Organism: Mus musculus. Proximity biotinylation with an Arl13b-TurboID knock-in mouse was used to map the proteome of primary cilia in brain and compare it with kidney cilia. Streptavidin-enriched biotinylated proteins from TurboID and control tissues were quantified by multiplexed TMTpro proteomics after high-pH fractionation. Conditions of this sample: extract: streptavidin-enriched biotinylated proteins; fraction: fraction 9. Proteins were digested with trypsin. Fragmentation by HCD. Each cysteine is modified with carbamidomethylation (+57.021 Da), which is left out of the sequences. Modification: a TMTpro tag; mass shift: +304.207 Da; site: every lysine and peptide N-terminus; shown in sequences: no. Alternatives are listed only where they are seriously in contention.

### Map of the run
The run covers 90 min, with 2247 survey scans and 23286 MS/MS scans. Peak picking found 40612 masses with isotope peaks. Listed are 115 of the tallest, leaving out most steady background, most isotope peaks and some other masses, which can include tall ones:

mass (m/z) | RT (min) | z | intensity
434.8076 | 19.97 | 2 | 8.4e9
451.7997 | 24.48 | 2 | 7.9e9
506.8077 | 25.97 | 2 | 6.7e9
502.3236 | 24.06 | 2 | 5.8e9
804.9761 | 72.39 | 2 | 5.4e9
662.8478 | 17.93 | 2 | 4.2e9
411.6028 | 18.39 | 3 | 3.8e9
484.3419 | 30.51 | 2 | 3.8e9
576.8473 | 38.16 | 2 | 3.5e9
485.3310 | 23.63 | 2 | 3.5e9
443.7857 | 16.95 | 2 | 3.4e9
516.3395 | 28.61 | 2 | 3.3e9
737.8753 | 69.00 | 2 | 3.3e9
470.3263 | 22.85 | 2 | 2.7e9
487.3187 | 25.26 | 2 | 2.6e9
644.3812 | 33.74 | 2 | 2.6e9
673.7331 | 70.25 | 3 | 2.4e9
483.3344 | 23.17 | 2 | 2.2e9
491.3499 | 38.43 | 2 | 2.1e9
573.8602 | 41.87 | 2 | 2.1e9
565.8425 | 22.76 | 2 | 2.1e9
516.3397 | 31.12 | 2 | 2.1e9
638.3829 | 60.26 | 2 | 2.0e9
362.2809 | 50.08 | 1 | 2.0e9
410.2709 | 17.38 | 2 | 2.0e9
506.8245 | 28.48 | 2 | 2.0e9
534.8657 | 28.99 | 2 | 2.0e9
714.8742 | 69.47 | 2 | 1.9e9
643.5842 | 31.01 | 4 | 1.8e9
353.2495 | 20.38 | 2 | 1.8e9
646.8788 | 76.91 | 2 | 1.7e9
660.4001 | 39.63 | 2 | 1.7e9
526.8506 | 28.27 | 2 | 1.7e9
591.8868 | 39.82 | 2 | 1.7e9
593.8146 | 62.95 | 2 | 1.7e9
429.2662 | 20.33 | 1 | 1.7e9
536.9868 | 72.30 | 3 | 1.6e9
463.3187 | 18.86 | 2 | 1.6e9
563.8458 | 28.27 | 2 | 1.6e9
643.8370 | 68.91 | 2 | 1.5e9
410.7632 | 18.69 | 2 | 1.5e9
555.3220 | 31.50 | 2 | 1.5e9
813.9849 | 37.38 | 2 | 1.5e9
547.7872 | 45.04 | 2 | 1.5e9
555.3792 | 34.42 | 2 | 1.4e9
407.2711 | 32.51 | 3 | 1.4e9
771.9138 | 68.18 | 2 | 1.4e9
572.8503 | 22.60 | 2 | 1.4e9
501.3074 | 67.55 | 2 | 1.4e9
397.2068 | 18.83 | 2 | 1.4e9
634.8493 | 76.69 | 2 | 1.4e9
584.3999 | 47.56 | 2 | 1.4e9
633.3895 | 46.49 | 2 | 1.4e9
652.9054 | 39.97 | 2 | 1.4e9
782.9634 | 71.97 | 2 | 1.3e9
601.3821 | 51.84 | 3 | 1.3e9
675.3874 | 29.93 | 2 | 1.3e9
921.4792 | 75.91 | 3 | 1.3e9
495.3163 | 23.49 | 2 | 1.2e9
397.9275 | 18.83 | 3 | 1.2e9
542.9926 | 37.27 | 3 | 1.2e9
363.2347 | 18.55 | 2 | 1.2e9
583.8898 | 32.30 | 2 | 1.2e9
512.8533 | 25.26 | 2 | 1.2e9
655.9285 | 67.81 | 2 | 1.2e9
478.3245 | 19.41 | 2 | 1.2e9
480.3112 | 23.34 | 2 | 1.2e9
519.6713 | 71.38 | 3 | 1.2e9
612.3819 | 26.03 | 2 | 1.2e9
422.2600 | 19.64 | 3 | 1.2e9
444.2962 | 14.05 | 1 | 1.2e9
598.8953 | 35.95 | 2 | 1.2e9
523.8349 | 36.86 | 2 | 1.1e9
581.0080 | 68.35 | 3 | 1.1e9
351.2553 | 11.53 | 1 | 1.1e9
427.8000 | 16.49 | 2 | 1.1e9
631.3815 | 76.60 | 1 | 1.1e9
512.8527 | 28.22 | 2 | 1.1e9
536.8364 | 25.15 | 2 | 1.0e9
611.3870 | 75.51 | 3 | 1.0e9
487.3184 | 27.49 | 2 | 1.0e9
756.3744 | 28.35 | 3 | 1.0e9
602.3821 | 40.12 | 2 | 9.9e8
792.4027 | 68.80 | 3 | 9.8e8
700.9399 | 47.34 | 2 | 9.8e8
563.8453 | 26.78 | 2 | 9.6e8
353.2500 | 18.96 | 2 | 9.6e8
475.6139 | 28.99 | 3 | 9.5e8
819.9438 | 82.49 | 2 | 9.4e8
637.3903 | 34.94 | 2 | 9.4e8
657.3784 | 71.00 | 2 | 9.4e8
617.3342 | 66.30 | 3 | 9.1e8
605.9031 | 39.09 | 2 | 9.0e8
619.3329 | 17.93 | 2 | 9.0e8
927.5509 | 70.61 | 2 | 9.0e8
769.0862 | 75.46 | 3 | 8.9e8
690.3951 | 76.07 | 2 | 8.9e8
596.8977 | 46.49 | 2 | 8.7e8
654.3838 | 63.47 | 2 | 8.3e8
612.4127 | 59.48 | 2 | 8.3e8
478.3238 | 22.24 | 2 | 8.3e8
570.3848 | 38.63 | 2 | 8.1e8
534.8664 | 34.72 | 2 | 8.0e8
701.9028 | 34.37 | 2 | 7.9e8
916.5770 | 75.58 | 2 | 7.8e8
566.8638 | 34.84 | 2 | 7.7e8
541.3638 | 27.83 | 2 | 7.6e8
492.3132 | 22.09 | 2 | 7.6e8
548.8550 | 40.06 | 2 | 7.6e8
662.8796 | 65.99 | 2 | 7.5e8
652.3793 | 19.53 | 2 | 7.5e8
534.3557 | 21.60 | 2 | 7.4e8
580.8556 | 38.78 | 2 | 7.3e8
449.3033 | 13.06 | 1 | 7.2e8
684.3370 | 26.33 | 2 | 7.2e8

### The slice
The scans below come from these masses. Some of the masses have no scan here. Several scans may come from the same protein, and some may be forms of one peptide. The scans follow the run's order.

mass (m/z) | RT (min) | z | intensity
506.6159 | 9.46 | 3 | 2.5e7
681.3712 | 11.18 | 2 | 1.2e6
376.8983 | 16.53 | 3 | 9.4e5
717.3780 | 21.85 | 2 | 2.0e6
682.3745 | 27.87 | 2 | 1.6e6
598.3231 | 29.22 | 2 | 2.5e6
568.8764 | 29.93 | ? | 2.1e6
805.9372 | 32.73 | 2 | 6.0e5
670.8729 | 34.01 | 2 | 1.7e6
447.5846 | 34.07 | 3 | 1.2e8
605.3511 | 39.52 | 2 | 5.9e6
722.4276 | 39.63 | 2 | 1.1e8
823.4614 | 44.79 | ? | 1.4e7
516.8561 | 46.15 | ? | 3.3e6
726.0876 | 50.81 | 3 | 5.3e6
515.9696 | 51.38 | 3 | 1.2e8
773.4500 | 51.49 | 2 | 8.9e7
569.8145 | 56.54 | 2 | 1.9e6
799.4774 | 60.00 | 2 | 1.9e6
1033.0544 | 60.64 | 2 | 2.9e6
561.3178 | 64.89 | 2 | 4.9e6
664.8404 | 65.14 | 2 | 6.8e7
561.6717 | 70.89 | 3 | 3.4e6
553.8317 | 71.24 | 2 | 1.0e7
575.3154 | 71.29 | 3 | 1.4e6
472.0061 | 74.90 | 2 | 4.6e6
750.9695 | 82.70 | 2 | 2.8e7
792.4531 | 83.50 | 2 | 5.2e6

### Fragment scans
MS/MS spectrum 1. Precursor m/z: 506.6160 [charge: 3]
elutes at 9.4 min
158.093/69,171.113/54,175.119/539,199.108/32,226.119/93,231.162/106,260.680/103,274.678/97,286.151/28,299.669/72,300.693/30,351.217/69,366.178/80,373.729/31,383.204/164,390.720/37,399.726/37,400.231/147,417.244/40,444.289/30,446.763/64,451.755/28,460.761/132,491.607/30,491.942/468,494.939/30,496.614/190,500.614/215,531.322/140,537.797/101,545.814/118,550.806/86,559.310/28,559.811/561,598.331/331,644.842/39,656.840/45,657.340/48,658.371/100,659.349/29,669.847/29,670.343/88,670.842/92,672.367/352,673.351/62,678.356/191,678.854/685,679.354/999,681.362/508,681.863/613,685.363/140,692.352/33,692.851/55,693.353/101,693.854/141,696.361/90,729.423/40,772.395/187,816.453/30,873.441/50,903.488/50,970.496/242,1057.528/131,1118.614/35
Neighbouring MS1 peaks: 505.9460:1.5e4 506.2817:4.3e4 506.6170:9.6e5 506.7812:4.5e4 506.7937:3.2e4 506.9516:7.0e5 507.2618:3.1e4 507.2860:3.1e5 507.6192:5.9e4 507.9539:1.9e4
Interpretation: RSPTSSPTPQR (prob. 99%)
From: Dynamin-1 (Dnm1, P39053)
Peak assignments:
| m/z | ion |
|---|---|
| 158.093 | y1-NH3 |
| 171.113 | internal PT-CO |
| 175.119 | y1 |
| 199.108 | internal PT |
| 226.119 | internal PQ |
| 231.162 | b1²⁺ |
| 274.678 | b2²⁺ |
| 286.151 | y2-NH3 |
| 299.669 | y5²⁺ |
| 373.729 | b4²⁺ |
| 383.204 | y3-NH3 |
| 400.231 | y3 |
| 417.244 | b5²⁺ |
| 451.755 | b6-H2O²⁺ |
| 460.761 | b6²⁺ |
| 500.614 | parent-H2O³⁺ |
| 531.322 | b2-NH3 |
| 550.806 | b8-H2O²⁺ |
| 559.811 | b8²⁺ |
| 598.331 | y5 |
| 672.367 | b10²⁺ |
| 685.363 | y6 |
| 729.423 | b4-NH3 |
| 772.395 | y7 |
| 816.453 | b5-NH3 |
| 873.441 | y8 |
| 903.488 | b6-NH3 |
| 970.496 | y9 |
| 1057.528 | y10 |
| 1118.614 | b8 |

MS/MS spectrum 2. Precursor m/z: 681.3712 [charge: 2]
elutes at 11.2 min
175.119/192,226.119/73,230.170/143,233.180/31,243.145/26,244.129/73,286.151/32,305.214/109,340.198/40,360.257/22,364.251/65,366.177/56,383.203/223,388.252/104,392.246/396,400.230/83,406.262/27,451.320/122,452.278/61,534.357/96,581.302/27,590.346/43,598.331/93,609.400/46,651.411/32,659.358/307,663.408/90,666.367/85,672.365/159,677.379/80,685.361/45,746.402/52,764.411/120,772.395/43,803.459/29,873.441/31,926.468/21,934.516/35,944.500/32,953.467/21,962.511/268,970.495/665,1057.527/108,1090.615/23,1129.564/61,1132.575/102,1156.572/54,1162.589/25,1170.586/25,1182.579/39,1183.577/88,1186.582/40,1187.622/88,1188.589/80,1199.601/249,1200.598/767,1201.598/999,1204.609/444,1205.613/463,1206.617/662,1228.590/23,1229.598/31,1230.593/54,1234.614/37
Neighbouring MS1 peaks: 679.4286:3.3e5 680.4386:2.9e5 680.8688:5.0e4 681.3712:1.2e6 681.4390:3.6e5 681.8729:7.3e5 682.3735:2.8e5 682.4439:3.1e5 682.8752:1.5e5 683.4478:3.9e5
Against scan 1, the neutral mass is about 156.10 Da lighter. The peaks in common include scan 1's y1, y3, y5, y6, y7, y8 and y9. Shifted by that mass: scan 1's b8 to 962.511 (b7 here).
Interpretation: SPTSSPTPQR (prob. 99%)
From: Dynamin-1 (Dnm1, P39053)
Peak assignments:
| m/z | ion |
|---|---|
| 175.119 | y1 |
| 286.151 | y2-NH3 |
| 305.214 | tag ion |
| 364.251 | a1 |
| 383.203 | y3-NH3 |
| 392.246 | b1 |
| 400.230 | y3 |
| 581.302 | y5-NH3 |
| 590.346 | b3 |
| 598.331 | y5 |
| 672.365 | parent-H2O²⁺ |
| 677.379 | b4 |
| 685.361 | y6 |
| 746.402 | b5-H2O |
| 764.411 | b5 |
| 772.395 | y7 |
| 873.441 | y8 |
| 934.516 | a7 |
| 944.500 | b7-H2O |
| 953.467 | y9-NH3 |
| 962.511 | b7 |
| 970.495 | y9 |
| 1170.586 | b9-NH3 |
| 1187.622 | b9 |

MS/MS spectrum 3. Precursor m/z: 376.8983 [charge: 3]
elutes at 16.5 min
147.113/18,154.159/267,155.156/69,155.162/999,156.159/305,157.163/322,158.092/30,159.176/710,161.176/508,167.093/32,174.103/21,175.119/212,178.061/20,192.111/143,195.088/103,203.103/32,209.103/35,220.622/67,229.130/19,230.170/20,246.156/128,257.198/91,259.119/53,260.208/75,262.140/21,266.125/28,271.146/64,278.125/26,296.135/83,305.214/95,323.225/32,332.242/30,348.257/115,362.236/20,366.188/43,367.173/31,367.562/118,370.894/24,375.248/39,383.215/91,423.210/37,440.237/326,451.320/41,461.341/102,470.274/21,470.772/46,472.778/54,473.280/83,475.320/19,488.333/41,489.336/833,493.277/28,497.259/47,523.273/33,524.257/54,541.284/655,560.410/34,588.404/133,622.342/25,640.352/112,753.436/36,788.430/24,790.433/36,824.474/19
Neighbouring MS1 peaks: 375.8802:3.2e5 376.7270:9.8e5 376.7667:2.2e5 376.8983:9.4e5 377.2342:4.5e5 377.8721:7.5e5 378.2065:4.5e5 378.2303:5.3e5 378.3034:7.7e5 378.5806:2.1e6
Interpretation: ALVTGHAR (prob. 99%)
From: Leucine-rich PPR motif-containing protein, mitochondrial (Lrpprc, Q6PB66)
Peak assignments:
| m/z | ion |
|---|---|
| 158.092 | y1-NH3 |
| 167.093 | internal GH-CO |
| 175.119 | y1 |
| 192.111 | y3²⁺ |
| 195.088 | internal GH |
| 209.103 | internal HA |
| 220.622 | y4²⁺ |
| 229.130 | y2-NH3 |
| 246.156 | y2 |
| 262.140 | y5-H2O²⁺ |
| 266.125 | internal GHA |
| 271.146 | y5²⁺ |
| 278.125 | internal TGH-H2O |
| 296.135 | internal TGH |
| 305.214 | tag ion |
| 348.257 | a1 |
| 366.188 | y3-NH3 |
| 367.173 | internal TGHA |
| 370.894 | parent-H2O³⁺ |
| 383.215 | y3 |
| 423.210 | y4-NH3 |
| 440.237 | y4 |
| 461.341 | a2 |
| 489.336 | b2 |
| 523.273 | y5-H2O |
| 524.257 | y5-NH3 |
| 541.284 | y5 |
| 560.410 | a3 |
| 588.404 | b3 |
| 622.342 | y6-H2O |
| 640.352 | y6 |
| 753.436 | y7 |

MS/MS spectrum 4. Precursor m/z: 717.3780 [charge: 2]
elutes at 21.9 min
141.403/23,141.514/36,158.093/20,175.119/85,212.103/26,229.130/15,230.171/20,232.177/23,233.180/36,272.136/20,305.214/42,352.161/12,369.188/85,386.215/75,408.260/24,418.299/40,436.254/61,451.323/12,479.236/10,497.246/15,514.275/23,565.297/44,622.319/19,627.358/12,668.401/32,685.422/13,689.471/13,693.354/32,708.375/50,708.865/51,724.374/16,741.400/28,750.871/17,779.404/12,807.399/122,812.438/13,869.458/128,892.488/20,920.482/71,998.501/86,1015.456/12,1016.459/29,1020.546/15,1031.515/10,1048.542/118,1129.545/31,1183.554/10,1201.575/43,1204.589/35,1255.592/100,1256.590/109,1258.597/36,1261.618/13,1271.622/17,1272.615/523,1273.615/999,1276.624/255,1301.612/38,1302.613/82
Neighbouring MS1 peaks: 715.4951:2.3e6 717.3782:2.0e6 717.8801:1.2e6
Interpretation: MEGANIQPNR (prob. 99%)
From: Leucine-rich PPR motif-containing protein, mitochondrial (Lrpprc, Q6PB66)
Peak assignments:
| m/z | ion |
|---|---|
| 158.093 | y1-NH3 |
| 175.119 | y1 |
| 272.136 | y2-NH3 |
| 305.214 | tag ion |
| 369.188 | y3-NH3 |
| 386.215 | y3 |
| 408.260 | a1 |
| 436.254 | b1 |
| 497.246 | y4-NH3 |
| 514.275 | y4 |
| 565.297 | b2 |
| 622.319 | b3 |
| 627.358 | y5 |
| 693.354 | b4 |
| 708.375 | parent-H2O²⁺ |
| 708.865 | parent-NH3²⁺ |
| 724.374 | y6-NH3 |
| 741.400 | y6 |
| 779.404 | a5 |
| 807.399 | b5 |
| 812.438 | y7 |
| 869.458 | y8 |
| 892.488 | a6 |
| 920.482 | b6 |
| 998.501 | y9 |
| 1020.546 | a7 |
| 1031.515 | b7-NH3 |
| 1048.542 | b7 |

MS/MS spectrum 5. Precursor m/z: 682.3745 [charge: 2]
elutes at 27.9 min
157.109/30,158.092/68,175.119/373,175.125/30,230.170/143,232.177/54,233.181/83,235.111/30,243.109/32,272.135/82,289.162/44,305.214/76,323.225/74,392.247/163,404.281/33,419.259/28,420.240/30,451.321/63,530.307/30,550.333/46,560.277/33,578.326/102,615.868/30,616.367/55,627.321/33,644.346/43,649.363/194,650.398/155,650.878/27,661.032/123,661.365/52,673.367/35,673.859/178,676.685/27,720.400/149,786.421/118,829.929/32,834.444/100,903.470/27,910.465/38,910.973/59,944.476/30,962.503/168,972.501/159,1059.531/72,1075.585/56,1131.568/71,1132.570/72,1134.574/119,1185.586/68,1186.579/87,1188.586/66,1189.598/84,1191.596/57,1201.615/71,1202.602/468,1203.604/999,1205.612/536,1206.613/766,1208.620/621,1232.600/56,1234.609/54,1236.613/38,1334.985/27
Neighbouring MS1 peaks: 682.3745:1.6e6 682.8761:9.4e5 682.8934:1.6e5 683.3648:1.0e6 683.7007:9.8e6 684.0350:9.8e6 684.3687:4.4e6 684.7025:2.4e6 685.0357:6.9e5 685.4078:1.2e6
Interpretation: SWAANQINR (prob. 99%)
From: ER membrane protein complex subunit 2 (Emc2, Q9CRD2)
Peak assignments:
| m/z | ion |
|---|---|
| 157.109 | y1-H2O |
| 158.092 | y1-NH3 |
| 175.119 | y1 |
| 272.135 | y2-NH3 |
| 289.162 | y2 |
| 305.214 | tag ion |
| 392.247 | b1 |
| 530.307 | y4 |
| 550.333 | a2 |
| 578.326 | b2 |
| 627.321 | y5-NH3 |
| 644.346 | y5 |
| 649.363 | b3 |
| 673.367 | parent-H2O²⁺ |
| 673.859 | parent-NH3²⁺ |
| 720.400 | b4 |
| 786.421 | y7 |
| 834.444 | b5 |
| 962.503 | b6 |
| 972.501 | y8 |
| 1075.585 | b7 |

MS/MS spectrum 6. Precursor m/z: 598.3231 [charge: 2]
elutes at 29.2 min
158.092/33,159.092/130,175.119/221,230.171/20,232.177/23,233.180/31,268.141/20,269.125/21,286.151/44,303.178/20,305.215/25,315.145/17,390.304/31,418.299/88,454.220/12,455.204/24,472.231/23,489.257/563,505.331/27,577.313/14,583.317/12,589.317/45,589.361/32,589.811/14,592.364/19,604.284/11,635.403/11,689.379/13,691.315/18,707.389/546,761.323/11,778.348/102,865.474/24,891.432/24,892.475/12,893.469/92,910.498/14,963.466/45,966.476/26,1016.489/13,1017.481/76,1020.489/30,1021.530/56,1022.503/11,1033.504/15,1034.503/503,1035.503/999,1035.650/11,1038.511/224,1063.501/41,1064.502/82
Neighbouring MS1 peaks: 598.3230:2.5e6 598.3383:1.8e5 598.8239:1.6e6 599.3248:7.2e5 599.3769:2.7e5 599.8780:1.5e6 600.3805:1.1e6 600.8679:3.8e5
Interpretation: ISSDWQR (prob. 99%)
From: Leucine-rich PPR motif-containing protein, mitochondrial (Lrpprc, Q6PB66)
Peak assignments:
| m/z | ion |
|---|---|
| 158.092 | y1-NH3 |
| 159.092 | immonium W |
| 175.119 | y1 |
| 286.151 | y2-NH3 |
| 303.178 | y2 |
| 305.215 | tag ion |
| 315.145 | internal WQ |
| 390.304 | a1 |
| 418.299 | b1 |
| 472.231 | y3-NH3 |
| 489.257 | y3 |
| 505.331 | b2 |
| 589.317 | parent-H2O²⁺ |
| 589.811 | parent-NH3²⁺ |
| 592.364 | b3 |
| 604.284 | y4 |
| 689.379 | b4-H2O |
| 691.315 | y5 |
| 707.389 | b4 |
| 761.323 | y6-NH3 |
| 778.348 | y6 |
| 865.474 | a5 |
| 893.469 | b5 |
| 1021.530 | b6 |

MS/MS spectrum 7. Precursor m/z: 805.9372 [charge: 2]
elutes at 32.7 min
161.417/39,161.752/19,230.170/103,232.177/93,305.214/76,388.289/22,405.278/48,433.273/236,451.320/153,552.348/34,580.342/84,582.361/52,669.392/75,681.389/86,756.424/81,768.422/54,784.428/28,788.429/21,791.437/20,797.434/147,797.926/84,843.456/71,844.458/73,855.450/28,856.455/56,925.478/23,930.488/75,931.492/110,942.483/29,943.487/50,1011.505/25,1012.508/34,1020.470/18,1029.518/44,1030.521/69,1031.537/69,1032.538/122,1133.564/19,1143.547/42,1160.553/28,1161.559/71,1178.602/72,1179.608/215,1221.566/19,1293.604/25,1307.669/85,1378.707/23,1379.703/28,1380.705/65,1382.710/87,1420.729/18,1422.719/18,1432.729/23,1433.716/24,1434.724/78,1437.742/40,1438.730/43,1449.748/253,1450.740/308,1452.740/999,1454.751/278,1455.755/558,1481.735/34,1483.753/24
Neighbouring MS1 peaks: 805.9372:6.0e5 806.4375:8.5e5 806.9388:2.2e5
Interpretation: QFTSSSSMK (prob. 99%)
From: Keratin, type I cytoskeletal 14 (Krt14, Q61781) (or a close relative), a common contaminant
Peak assignments:
| m/z | ion |
|---|---|
| 305.214 | tag ion |
| 405.278 | a1 |
| 433.273 | b1 |
| 451.320 | y1 |
| 552.348 | a2 |
| 580.342 | b2 |
| 582.361 | y2 |
| 669.392 | y3 |
| 681.389 | b3 |
| 756.424 | y4 |
| 768.422 | b4 |
| 843.456 | y5 |
| 844.458 | y5 M+1 |
| 855.450 | b5 |
| 930.488 | y6 |
| 942.483 | b6 |
| 1011.505 | b7-H2O |
| 1029.518 | b7 |
| 1031.537 | y7 |
| 1160.553 | b8 |
| 1178.602 | y8 |

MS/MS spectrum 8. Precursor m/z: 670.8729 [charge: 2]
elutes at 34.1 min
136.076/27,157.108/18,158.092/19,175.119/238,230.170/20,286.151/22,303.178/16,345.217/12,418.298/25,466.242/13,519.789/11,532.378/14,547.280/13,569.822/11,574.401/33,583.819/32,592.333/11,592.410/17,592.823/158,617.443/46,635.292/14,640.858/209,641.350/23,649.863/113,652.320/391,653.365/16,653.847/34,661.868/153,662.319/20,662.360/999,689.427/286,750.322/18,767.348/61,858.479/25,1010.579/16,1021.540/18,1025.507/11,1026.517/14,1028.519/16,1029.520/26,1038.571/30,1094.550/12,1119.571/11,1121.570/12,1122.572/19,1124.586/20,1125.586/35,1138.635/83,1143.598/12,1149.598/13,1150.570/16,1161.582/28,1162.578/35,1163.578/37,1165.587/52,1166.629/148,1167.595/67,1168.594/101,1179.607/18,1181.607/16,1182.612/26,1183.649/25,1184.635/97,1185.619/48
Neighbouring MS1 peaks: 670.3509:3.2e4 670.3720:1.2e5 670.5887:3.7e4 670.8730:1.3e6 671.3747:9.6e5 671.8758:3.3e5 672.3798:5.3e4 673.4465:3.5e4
Interpretation: IRDWYQR (prob. 99%)
From: Keratin, type I cytoskeletal 14 (Krt14, Q61781) (or a close relative), a common contaminant
Peak assignments:
| m/z | ion |
|---|---|
| 136.076 | immonium Y |
| 157.108 | y1-H2O |
| 158.092 | y1-NH3 |
| 175.119 | y1 |
| 286.151 | y2-NH3 |
| 303.178 | y2 |
| 418.298 | b1 |
| 466.242 | y3 |
| 519.789 | b5²⁺ |
| 574.401 | b2 |
| 583.819 | b6²⁺ |
| 635.292 | y4-NH3 |
| 652.320 | y4 |
| 661.868 | parent-H2O²⁺ |
| 662.360 | parent-NH3²⁺ |
| 689.427 | b3 |
| 750.322 | y5-NH3 |
| 767.348 | y5 |
| 858.479 | b4-NH3 |
| 1010.579 | a5 |
| 1021.540 | b5-NH3 |
| 1038.571 | b5 |
| 1138.635 | a6 |
| 1149.598 | b6-NH3 |
| 1166.629 | b6 |

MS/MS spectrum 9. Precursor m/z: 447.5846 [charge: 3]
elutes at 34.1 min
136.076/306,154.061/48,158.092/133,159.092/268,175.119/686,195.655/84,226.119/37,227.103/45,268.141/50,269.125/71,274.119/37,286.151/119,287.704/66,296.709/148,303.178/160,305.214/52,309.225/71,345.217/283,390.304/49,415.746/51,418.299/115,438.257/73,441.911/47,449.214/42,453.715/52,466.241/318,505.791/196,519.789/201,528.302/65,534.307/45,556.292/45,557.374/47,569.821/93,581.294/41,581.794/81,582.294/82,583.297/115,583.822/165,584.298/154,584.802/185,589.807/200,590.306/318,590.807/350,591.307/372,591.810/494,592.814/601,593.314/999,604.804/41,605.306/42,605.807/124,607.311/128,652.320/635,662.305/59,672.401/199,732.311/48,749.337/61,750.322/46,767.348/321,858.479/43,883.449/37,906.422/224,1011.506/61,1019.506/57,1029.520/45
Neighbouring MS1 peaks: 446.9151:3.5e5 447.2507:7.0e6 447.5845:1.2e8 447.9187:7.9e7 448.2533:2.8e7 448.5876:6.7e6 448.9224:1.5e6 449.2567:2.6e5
Same neutral mass as scan 8, in a different charge state and at about the same time. Recurring here: that scan's b1, b5²⁺, b6²⁺, y1, y2, y3, y4 and y5.
Interpretation: IRDWYQR (prob. 99%)
From: Keratin, type I cytoskeletal 14 (Krt14, Q61781) (or a close relative), a common contaminant
Peak assignments:
| m/z | ion |
|---|---|
| 136.076 | immonium Y |
| 158.092 | y1-NH3 |
| 159.092 | immonium W |
| 175.119 | y1 |
| 286.151 | y2-NH3 |
| 287.704 | b2²⁺ |
| 303.178 | y2 |
| 305.214 | tag ion |
| 345.217 | b3²⁺ |
| 390.304 | a1 |
| 418.299 | b1 |
| 438.257 | b4²⁺ |
| 441.911 | parent-NH3³⁺ |
| 449.214 | y3-NH3 |
| 453.715 | y6-NH3²⁺ |
| 466.241 | y3 |
| 519.789 | b5²⁺ |
| 557.374 | b2-NH3 |
| 583.822 | b6²⁺ |
| 652.320 | y4 |
| 672.401 | b3-NH3 |
| 749.337 | y5-H2O |
| 750.322 | y5-NH3 |
| 767.348 | y5 |
| 858.479 | b4-NH3 |
| 906.422 | y6-NH3 |

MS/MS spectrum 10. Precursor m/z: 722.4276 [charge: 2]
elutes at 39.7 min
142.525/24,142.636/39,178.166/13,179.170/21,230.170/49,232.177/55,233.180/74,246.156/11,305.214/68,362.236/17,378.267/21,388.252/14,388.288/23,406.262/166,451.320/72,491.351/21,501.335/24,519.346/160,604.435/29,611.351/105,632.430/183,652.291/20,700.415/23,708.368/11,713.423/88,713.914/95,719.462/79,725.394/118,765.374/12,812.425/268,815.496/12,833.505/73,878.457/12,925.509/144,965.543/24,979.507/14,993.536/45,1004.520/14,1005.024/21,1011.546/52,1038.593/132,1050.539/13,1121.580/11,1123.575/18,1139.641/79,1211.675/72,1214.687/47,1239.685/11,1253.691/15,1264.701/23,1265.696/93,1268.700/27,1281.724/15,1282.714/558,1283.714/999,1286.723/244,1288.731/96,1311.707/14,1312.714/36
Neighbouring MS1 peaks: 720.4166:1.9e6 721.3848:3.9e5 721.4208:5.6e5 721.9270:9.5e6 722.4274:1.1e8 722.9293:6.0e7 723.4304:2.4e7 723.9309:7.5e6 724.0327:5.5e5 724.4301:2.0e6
Interpretation: TLLSNCK (prob. 99%)
From: Leucine-rich PPR motif-containing protein, mitochondrial (Lrpprc, Q6PB66)
Peak assignments:
| m/z | ion |
|---|---|
| 305.214 | tag ion |
| 378.267 | a1 |
| 406.262 | b1 |
| 451.320 | y1 |
| 491.351 | a2 |
| 501.335 | b2-H2O |
| 519.346 | b2 |
| 604.435 | a3 |
| 611.351 | y2 |
| 632.430 | b3 |
| 708.368 | y3-NH3 |
| 713.423 | parent-H2O²⁺ |
| 713.914 | parent-NH3²⁺ |
| 719.462 | b4 |
| 725.394 | y3 |
| 812.425 | y4 |
| 815.496 | b5-H2O |
| 833.505 | b5 |
| 925.509 | y5 |
| 965.543 | a6 |
| 993.536 | b6 |
| 1038.593 | y6 |

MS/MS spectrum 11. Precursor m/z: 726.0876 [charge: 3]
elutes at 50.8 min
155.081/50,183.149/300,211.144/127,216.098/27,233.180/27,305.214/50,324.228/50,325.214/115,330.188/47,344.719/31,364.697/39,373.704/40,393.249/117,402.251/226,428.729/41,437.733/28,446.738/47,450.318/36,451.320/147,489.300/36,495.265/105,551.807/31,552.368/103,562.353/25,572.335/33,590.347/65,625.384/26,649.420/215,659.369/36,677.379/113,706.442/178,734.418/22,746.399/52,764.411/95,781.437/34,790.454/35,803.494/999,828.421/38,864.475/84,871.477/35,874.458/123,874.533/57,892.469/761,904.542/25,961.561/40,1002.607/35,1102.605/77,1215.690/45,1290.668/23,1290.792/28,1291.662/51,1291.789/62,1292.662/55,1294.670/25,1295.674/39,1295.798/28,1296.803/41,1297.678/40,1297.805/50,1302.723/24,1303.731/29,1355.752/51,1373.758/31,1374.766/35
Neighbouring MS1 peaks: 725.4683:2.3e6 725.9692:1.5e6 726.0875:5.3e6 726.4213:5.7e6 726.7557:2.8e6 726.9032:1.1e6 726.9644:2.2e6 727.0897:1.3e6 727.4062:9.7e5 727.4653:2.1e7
Interpretation: PSTSSQPILSAPGPTK (prob. 99%)
From: E3 ubiquitin-protein ligase HECTD1 (Hectd1, Q69ZR2)
Peak assignments:
| m/z | ion |
|---|---|
| 155.081 | internal PG |
| 183.149 | internal PI-CO |
| 211.144 | internal PI |
| 216.098 | internal SQ |
| 305.214 | tag ion |
| 324.228 | internal PIL |
| 325.214 | y3²⁺ |
| 344.719 | y4-H2O²⁺ |
| 393.249 | y5-H2O²⁺ |
| 402.251 | y5²⁺ |
| 451.320 | y1 |
| 489.300 | b2 |
| 552.368 | y2 |
| 562.353 | a3 |
| 572.335 | b3-H2O |
| 590.347 | b3 |
| 649.420 | y3 |
| 659.369 | b4-H2O |
| 677.379 | b4 |
| 706.442 | y4 |
| 746.399 | b5-H2O |
| 764.411 | b5 |
| 803.494 | y5 |
| 864.475 | a6 |
| 874.458 | b6-H2O |
| 874.533 | y6 |
| 892.469 | b6 |
| 961.561 | y7 |
| 1102.605 | b8 |
| 1215.690 | b9 |
| 1302.723 | b10 |
| 1303.731 | b10 M+1 |
| 1355.752 | b11-H2O |
| 1373.758 | b11 |
| 1374.766 | b11 M+1 |

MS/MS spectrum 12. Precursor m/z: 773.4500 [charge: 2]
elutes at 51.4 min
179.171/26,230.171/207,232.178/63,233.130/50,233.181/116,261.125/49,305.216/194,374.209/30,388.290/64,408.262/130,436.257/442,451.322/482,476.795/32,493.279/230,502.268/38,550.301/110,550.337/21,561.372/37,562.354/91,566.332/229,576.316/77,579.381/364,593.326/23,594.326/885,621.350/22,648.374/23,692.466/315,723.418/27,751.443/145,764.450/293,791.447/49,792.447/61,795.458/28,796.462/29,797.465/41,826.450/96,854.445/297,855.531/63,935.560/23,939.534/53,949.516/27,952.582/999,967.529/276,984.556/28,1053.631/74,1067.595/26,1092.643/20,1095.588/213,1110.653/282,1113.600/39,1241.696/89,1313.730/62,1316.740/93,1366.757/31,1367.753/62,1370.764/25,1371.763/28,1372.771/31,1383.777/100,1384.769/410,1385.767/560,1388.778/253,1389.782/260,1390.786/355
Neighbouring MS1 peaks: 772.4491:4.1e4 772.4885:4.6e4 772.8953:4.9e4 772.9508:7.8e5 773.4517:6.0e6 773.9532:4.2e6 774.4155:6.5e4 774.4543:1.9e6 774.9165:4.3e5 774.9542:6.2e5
Interpretation: MGTPYLQK (prob. 99%)
From: Dynamin-1 (Dnm1, P39053)
Peak assignments:
| m/z | ion |
|---|---|
| 233.130 | internal PY-CO |
| 261.125 | internal PY |
| 305.216 | tag ion |
| 374.209 | internal PYL |
| 408.262 | a1 |
| 436.257 | b1 |
| 451.322 | y1 |
| 476.795 | y5²⁺ |
| 493.279 | b2 |
| 502.268 | internal PYLQ |
| 561.372 | y2-H2O |
| 562.354 | y2-NH3 |
| 566.332 | a3 |
| 576.316 | b3-H2O |
| 579.381 | y2 |
| 594.326 | b3 |
| 692.466 | y3 |
| 764.450 | parent-H2O²⁺ |
| 826.450 | a5 |
| 854.445 | b5 |
| 855.531 | y4 |
| 935.560 | y5-NH3 |
| 939.534 | a6 |
| 949.516 | b6-H2O |
| 952.582 | y5 |
| 967.529 | b6 |
| 1053.631 | y6 |
| 1067.595 | a7 |
| 1092.643 | y7-H2O |
| 1095.588 | b7 |
| 1110.653 | y7 |

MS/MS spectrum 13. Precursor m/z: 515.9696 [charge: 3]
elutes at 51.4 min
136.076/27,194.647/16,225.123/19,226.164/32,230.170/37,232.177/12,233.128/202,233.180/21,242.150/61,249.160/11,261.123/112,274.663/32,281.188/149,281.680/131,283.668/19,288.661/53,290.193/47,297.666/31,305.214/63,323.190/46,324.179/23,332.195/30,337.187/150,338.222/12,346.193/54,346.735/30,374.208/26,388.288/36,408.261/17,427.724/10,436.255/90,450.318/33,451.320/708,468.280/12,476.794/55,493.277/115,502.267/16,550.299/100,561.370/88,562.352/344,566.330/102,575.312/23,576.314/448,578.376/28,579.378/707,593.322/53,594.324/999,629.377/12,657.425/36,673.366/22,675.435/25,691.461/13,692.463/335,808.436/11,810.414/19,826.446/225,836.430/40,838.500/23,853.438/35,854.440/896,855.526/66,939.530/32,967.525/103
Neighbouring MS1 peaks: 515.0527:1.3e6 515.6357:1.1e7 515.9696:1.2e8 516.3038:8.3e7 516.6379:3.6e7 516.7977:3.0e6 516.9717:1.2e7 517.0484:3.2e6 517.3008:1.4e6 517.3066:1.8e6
Same neutral mass as scan 12, in a different charge state and at about the same time. The peaks in common include scan 12's b3, b5, b6, y1, y2, y3, y4 and y5²⁺.
Interpretation: MGTPYLQK (prob. 99%)
From: Dynamin-1 (Dnm1, P39053)
Peak assignments:
| m/z | ion |
|---|---|
| 136.076 | immonium Y |
| 226.164 | y1²⁺ |
| 233.128 | internal PY-CO |
| 242.150 | internal LQ |
| 261.123 | internal PY |
| 281.680 | y2-NH3²⁺ |
| 290.193 | y2²⁺ |
| 305.214 | tag ion |
| 338.222 | y3-NH3²⁺ |
| 346.735 | y3²⁺ |
| 374.208 | internal PYL |
| 408.261 | a1 |
| 436.255 | b1 |
| 451.320 | y1 |
| 468.280 | y5-NH3²⁺ |
| 476.794 | y5²⁺ |
| 493.277 | b2 |
| 502.267 | internal PYLQ |
| 561.370 | y2-H2O |
| 562.352 | y2-NH3 |
| 566.330 | a3 |
| 576.314 | b3-H2O |
| 579.378 | y2 |
| 594.324 | b3 |
| 673.366 | b4-H2O |
| 675.435 | y3-NH3 |
| 692.463 | y3 |
| 826.446 | a5 |
| 836.430 | b5-H2O |
| 838.500 | y4-NH3 |
| 854.440 | b5 |
| 855.526 | y4 |
| 939.530 | a6 |
| 967.525 | b6 |

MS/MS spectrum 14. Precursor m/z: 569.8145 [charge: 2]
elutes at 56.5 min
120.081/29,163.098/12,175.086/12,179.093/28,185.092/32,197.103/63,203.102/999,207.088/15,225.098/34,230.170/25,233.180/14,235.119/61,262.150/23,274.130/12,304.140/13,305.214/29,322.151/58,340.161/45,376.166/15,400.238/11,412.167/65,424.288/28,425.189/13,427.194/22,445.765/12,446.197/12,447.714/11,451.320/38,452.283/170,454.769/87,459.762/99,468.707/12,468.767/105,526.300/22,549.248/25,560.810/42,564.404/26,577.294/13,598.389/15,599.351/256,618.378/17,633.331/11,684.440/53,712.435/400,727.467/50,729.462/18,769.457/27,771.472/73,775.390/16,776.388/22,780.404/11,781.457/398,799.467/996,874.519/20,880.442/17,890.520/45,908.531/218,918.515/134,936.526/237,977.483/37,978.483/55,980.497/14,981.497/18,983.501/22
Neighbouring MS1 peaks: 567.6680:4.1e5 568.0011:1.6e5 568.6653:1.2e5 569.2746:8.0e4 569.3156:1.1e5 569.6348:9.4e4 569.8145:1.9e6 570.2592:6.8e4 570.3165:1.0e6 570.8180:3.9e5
Interpretation: FFLSHPS (prob. 95%)
From: Dynamin-1 (Dnm1, P39053)
Peak assignments:
| m/z | ion |
|---|---|
| 120.081 | immonium F |
| 185.092 | y2-H2O |
| 197.103 | internal SH-CO |
| 203.102 | y2 |
| 207.088 | internal SH-H2O |
| 225.098 | internal SH |
| 235.119 | internal HP |
| 305.214 | tag ion |
| 322.151 | y3-H2O |
| 340.161 | y3 |
| 424.288 | a1 |
| 427.194 | y4 |
| 452.283 | b1 |
| 459.762 | b5-H2O²⁺ |
| 468.767 | b5²⁺ |
| 560.810 | parent-H2O²⁺ |
| 599.351 | b2 |
| 684.440 | a3 |
| 712.435 | b3 |
| 771.472 | a4 |
| 781.457 | b4-H2O |
| 799.467 | b4 |
| 908.531 | a5 |
| 918.515 | b5-H2O |
| 936.526 | b5 |

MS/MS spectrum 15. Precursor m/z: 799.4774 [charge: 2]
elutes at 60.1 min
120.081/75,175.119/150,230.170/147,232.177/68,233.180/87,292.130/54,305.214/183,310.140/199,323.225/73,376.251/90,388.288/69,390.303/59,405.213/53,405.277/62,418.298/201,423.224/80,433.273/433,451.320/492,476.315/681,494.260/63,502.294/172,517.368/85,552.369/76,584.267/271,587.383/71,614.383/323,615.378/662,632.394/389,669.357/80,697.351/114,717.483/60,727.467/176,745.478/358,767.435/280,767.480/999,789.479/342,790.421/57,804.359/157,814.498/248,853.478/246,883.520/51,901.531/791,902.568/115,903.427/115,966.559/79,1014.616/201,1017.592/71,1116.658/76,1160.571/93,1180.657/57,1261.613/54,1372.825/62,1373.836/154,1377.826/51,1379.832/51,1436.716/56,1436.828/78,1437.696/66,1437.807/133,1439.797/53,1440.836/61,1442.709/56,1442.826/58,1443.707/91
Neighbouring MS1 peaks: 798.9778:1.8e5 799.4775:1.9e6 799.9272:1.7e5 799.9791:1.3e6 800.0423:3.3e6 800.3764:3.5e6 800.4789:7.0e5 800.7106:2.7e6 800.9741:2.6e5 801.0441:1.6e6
Interpretation: LVDLPGM[+15.9949]TK (prob. 90%); alternatively LVDLP[+15.9949]GMTK (prob. 10%)
From: Dynamin-1 (Dnm1, P39053) (or a close relative)
Peak assignments, taking the likeliest candidate:
| m/z | ion |
|---|---|
| 305.214 | tag ion |
| 390.303 | a1 |
| 418.298 | b1 |
| 451.320 | y1 |
| 517.368 | b2 |
| 552.369 | y2 |
| 614.383 | b3-H2O |
| 632.394 | b3 |
| 717.483 | a4 |
| 727.467 | b4-H2O |
| 745.478 | b4 |
| 767.480 | parent-CH4SO²⁺ |
| 789.479 | y5-CH4SO |
| 853.478 | y5 |
| 902.568 | y6-CH4SO |
| 966.559 | y6 |
| 1017.592 | y7-CH4SO |
| 1116.658 | y8-CH4SO |
| 1180.657 | y8 |

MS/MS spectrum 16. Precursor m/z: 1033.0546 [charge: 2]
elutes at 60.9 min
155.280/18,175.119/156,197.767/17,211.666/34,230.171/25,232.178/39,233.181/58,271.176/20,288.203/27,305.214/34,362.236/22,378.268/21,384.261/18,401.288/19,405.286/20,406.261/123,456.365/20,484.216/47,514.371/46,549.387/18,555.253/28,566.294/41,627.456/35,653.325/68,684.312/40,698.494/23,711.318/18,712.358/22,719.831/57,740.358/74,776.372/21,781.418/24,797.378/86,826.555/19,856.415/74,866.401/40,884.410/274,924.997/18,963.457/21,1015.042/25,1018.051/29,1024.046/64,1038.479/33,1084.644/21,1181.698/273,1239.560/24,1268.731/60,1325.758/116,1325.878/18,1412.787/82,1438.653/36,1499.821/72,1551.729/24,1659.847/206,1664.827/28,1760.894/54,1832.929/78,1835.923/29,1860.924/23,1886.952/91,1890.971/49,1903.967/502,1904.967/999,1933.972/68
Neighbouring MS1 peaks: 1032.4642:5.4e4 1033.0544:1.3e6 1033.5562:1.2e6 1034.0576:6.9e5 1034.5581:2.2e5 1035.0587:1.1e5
Interpretation: TCSSGSPGSNQALLLLR (prob. 99%)
From: Leucine-rich PPR motif-containing protein, mitochondrial (Lrpprc, Q6PB66)
Peak assignments:
| m/z | ion |
|---|---|
| 175.119 | y1 |
| 271.176 | y2-NH3 |
| 288.203 | y2 |
| 305.214 | tag ion |
| 378.268 | a1 |
| 384.261 | y3-NH3 |
| 401.288 | y3 |
| 406.261 | b1 |
| 484.216 | internal PGSNQ |
| 514.371 | y4 |
| 555.253 | internal PGSNQA |
| 566.294 | b2 |
| 627.456 | y5 |
| 653.325 | b3 |
| 698.494 | y6 |
| 712.358 | a4 |
| 740.358 | b4 |
| 797.378 | b5 |
| 826.555 | y7 |
| 856.415 | a6 |
| 866.401 | b6-H2O |
| 884.410 | b6 |
| 963.457 | b7-H2O |
| 1024.046 | parent-H2O²⁺ |
| 1038.479 | b8 |
| 1084.644 | y10 |
| 1181.698 | y11 |
| 1239.560 | b10 |
| 1268.731 | y12 |
| 1325.758 | y13 |
| 1412.787 | y14 |
| 1438.653 | b12 |
| 1499.821 | y15 |
| 1551.729 | b13 |
| 1659.847 | y16 |
| 1664.827 | b14 |
| 1760.894 | b15-NH3 |

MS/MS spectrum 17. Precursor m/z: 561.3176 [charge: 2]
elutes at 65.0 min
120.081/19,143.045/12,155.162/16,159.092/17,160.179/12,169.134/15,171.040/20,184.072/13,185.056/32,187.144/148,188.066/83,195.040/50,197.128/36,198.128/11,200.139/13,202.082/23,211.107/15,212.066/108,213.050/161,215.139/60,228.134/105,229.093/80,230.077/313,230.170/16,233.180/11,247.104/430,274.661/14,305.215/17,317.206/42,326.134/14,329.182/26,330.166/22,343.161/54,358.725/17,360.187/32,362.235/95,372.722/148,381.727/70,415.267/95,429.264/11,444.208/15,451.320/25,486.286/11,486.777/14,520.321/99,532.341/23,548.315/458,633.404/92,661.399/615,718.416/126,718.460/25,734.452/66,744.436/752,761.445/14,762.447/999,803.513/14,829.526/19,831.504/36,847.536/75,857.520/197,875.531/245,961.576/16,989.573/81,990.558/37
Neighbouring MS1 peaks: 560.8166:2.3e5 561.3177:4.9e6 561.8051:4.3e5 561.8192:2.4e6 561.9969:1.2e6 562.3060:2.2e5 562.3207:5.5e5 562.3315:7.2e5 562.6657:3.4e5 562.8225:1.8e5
Interpretation: GWLTINN (prob. 99%)
From: Dynamin-1 (Dnm1, P39053) (or a close relative)
Peak assignments:
| m/z | ion |
|---|---|
| 159.092 | immonium W |
| 187.144 | internal LT-CO |
| 197.128 | internal LT-H2O |
| 200.139 | internal IN-CO |
| 215.139 | internal LT |
| 228.134 | internal IN |
| 229.093 | y2-H2O |
| 230.077 | y2-NH3 |
| 247.104 | y2 |
| 305.215 | tag ion |
| 329.182 | internal TIN |
| 343.161 | y3-NH3 |
| 360.187 | y3 |
| 362.235 | b1 |
| 444.208 | y4-NH3 |
| 520.321 | a2 |
| 548.315 | b2 |
| 633.404 | a3 |
| 661.399 | b3 |
| 734.452 | a4 |
| 744.436 | b4-H2O |
| 762.447 | b4 |
| 847.536 | a5 |
| 857.520 | b5-H2O |
| 875.531 | b5 |
| 961.576 | a6 |
| 989.573 | b6 |

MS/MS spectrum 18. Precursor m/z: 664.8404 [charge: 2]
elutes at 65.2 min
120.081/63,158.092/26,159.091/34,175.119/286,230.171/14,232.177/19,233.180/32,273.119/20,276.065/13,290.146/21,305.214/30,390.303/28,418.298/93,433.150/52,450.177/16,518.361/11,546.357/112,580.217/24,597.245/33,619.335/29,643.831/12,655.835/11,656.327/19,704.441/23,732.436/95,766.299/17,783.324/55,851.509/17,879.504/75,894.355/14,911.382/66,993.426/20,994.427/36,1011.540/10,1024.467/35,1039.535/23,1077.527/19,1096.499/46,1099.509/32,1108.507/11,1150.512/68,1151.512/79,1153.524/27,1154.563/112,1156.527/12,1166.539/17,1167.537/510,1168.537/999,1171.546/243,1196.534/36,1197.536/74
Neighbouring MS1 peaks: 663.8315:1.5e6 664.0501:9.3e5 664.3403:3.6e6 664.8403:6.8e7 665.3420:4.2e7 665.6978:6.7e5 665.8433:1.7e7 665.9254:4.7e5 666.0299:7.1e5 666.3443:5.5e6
Interpretation: LQWFCDR (prob. 99%)
From: Leucine-rich PPR motif-containing protein, mitochondrial (Lrpprc, Q6PB66)
Peak assignments:
| m/z | ion |
|---|---|
| 120.081 | immonium F |
| 158.092 | y1-NH3 |
| 159.091 | immonium W |
| 175.119 | y1 |
| 273.119 | y2-NH3 |
| 290.146 | y2 |
| 305.214 | tag ion |
| 390.303 | a1 |
| 418.298 | b1 |
| 433.150 | y3-NH3 |
| 450.177 | y3 |
| 518.361 | a2 |
| 546.357 | b2 |
| 580.217 | y4-NH3 |
| 597.245 | y4 |
| 655.835 | parent-H2O²⁺ |
| 656.327 | parent-NH3²⁺ |
| 704.441 | a3 |
| 732.436 | b3 |
| 766.299 | y5-NH3 |
| 783.324 | y5 |
| 851.509 | a4 |
| 879.504 | b4 |
| 894.355 | y6-NH3 |
| 911.382 | y6 |
| 1011.540 | a5 |
| 1039.535 | b5 |
| 1154.563 | b6 |

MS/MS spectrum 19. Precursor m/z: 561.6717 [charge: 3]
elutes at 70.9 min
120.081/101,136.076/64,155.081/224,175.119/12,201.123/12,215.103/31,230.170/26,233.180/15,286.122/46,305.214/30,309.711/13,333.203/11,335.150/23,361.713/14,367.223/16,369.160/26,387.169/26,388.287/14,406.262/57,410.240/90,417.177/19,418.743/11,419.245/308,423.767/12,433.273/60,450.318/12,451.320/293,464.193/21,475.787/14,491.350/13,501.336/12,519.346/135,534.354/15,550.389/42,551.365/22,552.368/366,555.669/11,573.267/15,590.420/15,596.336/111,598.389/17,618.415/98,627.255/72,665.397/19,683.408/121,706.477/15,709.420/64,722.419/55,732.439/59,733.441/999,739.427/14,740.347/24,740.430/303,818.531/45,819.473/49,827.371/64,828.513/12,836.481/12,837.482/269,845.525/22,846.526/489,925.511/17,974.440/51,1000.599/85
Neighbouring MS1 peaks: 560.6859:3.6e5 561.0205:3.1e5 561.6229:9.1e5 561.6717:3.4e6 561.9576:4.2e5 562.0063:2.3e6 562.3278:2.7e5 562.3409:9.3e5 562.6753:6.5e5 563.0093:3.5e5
Interpretation: TLVDLPGMTK (prob. 99%)
From: Dynamin-1 (Dnm1, P39053) (or a close relative)
Peak assignments:
| m/z | ion |
|---|---|
| 155.081 | internal PG |
| 215.103 | internal VD |
| 286.122 | internal PGM |
| 305.214 | tag ion |
| 333.203 | y3-H2O²⁺ |
| 361.713 | y4-H2O²⁺ |
| 387.169 | internal PGMT |
| 406.262 | b1 |
| 410.240 | y5-H2O²⁺ |
| 419.245 | y5²⁺ |
| 451.320 | y1 |
| 475.787 | y6²⁺ |
| 491.350 | a2 |
| 501.336 | b2-H2O |
| 519.346 | b2 |
| 534.354 | y2-H2O |
| 552.368 | y2 |
| 555.669 | parent-H2O³⁺ |
| 590.420 | a3 |
| 618.415 | b3 |
| 665.397 | y3-H2O |
| 683.408 | y3 |
| 722.419 | y4-H2O |
| 733.441 | b4 |
| 740.430 | y4 |
| 818.531 | a5 |
| 819.473 | y5-H2O |
| 828.513 | b5-H2O |
| 837.482 | y5 |
| 846.526 | b5 |
| 1000.599 | b7 |

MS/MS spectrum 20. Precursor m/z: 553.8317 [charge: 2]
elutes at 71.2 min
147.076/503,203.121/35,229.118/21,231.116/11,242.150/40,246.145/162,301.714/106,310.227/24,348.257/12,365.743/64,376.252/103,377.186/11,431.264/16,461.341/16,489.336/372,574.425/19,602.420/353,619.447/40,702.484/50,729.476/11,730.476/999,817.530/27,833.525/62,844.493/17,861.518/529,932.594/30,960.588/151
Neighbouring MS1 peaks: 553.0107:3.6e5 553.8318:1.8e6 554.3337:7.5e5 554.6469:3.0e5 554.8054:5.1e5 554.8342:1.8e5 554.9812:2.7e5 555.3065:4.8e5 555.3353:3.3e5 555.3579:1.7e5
Interpretation: ALLQMVQ (prob. 99%)
From: Dynamin-1 (Dnm1, P39053) (or a close relative)
Peak assignments:
| m/z | ion |
|---|---|
| 147.076 | y1 |
| 203.121 | internal MV-CO |
| 229.118 | y2-NH3 |
| 231.116 | internal MV |
| 242.150 | internal LQ |
| 246.145 | y2 |
| 348.257 | a1 |
| 376.252 | b1 |
| 377.186 | y3 |
| 461.341 | a2 |
| 489.336 | b2 |
| 574.425 | a3 |
| 602.420 | b3 |
| 702.484 | a4 |
| 730.476 | b4 |
| 833.525 | a5 |
| 844.493 | b5-NH3 |
| 861.518 | b5 |
| 932.594 | a6 |
| 960.588 | b6 |

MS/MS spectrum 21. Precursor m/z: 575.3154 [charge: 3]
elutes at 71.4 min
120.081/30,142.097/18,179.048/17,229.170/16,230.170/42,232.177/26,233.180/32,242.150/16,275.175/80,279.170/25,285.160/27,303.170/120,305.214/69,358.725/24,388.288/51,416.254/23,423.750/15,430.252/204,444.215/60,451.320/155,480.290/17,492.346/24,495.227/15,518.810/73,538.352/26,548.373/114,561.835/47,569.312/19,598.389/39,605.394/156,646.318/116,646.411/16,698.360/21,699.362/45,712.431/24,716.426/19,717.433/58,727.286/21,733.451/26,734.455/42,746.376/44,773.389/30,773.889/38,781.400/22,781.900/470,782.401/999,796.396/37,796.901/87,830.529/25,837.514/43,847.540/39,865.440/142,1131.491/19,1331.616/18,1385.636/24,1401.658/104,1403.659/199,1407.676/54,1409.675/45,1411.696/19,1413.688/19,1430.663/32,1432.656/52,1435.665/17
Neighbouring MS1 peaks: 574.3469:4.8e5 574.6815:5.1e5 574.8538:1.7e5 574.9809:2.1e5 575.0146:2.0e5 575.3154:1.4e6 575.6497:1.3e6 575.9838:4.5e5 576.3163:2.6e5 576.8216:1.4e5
Interpretation: SMNIDLWSK + a sodium ion in place of a proton (+21.982 Da) (site open) (prob. 30%)
From: Leucine-rich PPR motif-containing protein, mitochondrial (Lrpprc, Q6PB66), if the peptide is right
Peak assignments:
| m/z | ion |
|---|---|
| 305.214 | tag ion |
| 451.320 | y1 |
| 538.352 | y2 |
| 569.312 | parent-H2O³⁺ |
| 837.514 | y4 |

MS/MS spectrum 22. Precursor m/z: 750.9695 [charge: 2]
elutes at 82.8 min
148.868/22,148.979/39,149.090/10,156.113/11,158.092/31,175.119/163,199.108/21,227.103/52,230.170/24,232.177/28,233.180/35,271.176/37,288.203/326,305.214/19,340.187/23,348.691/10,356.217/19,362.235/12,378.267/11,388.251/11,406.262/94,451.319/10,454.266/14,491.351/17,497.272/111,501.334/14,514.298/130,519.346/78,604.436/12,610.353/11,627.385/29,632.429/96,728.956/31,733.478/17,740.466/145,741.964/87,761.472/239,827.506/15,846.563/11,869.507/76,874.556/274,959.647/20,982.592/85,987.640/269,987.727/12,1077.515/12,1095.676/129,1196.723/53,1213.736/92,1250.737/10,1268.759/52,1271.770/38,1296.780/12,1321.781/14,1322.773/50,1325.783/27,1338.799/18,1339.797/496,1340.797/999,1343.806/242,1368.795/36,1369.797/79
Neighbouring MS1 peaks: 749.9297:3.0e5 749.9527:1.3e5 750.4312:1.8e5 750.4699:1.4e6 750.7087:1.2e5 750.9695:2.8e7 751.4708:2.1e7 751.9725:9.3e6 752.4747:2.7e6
Interpretation: TLLELIPELR (prob. 99%)
From: Leucine-rich PPR motif-containing protein, mitochondrial (Lrpprc, Q6PB66)
Peak assignments:
| m/z | ion |
|---|---|
| 158.092 | y1-NH3 |
| 175.119 | y1 |
| 199.108 | internal PE-CO |
| 227.103 | internal PE |
| 271.176 | y2-NH3 |
| 288.203 | y2 |
| 305.214 | tag ion |
| 340.187 | internal IPE |
| 356.217 | internal LLE |
| 378.267 | a1 |
| 406.262 | b1 |
| 491.351 | a2 |
| 497.272 | y4-NH3 |
| 501.334 | b2-H2O |
| 514.298 | y4 |
| 519.346 | b2 |
| 604.436 | a3 |
| 610.353 | y5-NH3 |
| 627.385 | y5 |
| 632.429 | b3 |
| 733.478 | a4 |
| 740.466 | y6 |
| 741.964 | parent-H2O²⁺ |
| 761.472 | b4 |
| 846.563 | a5 |
| 869.507 | y7 |
| 874.556 | b5 |
| 959.647 | a6 |
| 982.592 | y8 |
| 987.640 | b6 |
| 1095.676 | y9 |
| 1213.736 | b8 |

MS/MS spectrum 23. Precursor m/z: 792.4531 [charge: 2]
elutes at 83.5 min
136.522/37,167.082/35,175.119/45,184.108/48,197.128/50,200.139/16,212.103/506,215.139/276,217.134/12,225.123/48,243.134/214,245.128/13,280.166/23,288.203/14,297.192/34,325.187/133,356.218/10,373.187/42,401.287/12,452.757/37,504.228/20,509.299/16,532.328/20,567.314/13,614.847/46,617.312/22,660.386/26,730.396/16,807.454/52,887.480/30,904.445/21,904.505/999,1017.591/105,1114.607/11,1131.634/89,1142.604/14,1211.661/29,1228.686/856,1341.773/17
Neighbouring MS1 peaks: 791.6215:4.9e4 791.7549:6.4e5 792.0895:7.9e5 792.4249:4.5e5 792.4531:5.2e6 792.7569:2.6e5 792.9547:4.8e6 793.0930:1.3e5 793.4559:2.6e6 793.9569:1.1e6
Interpretation: no confident match

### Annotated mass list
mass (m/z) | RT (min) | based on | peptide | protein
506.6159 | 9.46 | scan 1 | RSPTSSPTPQR | Dnm1
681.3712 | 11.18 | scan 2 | SPTSSPTPQR | Dnm1
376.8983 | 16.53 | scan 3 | ALVTGHAR | Lrpprc
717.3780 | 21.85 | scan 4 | MEGANIQPNR | Lrpprc
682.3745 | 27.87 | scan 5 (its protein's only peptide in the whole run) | SWAANQINR | Emc2 (rests on one peptide)
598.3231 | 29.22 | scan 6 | ISSDWQR | Lrpprc
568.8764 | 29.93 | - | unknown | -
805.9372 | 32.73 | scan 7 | QFTSSSSMK | Krt14 (or a close relative), a contaminant
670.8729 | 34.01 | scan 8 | IRDWYQR | Krt14 (or a close relative), a contaminant
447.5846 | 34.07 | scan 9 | IRDWYQR | Krt14 (or a close relative), a contaminant
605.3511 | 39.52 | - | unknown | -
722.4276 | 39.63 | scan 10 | TLLSNCK | Lrpprc
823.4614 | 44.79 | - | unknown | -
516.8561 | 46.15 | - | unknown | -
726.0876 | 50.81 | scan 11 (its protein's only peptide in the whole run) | PSTSSQPILSAPGPTK | Hectd1 (rests on one peptide)
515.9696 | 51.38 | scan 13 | MGTPYLQK | Dnm1
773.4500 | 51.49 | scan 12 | MGTPYLQK | Dnm1
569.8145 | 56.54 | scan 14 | FFLSHPS | Dnm1
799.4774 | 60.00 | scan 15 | LVDLPGM[+15.9949]TK (site uncertain) | Dnm1 (or a close relative)
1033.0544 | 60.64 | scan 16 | TCSSGSPGSNQALLLLR | Lrpprc
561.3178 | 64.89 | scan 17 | GWLTINN | Dnm1 (or a close relative)
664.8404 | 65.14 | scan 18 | LQWFCDR | Lrpprc
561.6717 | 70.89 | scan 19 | TLVDLPGMTK | Dnm1 (or a close relative)
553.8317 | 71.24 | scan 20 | ALLQMVQ | Dnm1 (or a close relative)
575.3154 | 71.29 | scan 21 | SMNIDLWSK + a sodium ion in place of a proton (+21.982 Da) (site open) (only a guess) | Lrpprc, if the peptide is right
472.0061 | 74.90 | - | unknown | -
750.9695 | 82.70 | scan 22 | TLLELIPELR | Lrpprc
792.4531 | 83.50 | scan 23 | unknown | -

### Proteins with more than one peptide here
- Scans 1, 2, 12, 13, 14, 15, 17, 19 and 20: 8 peptides of Dynamin-1 (Dnm1, P39053). These scans cover residues 133-142, 258-264, 272-279, 328-334, 524-530 and 773-783 of its 867 residues. 4 of the peptides could also come from a close relative.
- Scans 3, 4, 6, 10, 16, 18 and 22: 7 peptides of Leucine-rich PPR motif-containing protein, mitochondrial (Lrpprc, Q6PB66). These scans cover residues 111-127, 187-196, 236-243, 922-928, 966-972, 1037-1043 and 1304-1313 of its 1392 residues. Scan 21 may belong here too.
- Scans 7, 8 and 9: 2 peptides of Keratin, type I cytoskeletal 14 (Krt14, Q61781), a common contaminant. These scans cover residues 7-15 and 153-159 of its 484 residues. Each could also come from a close relative.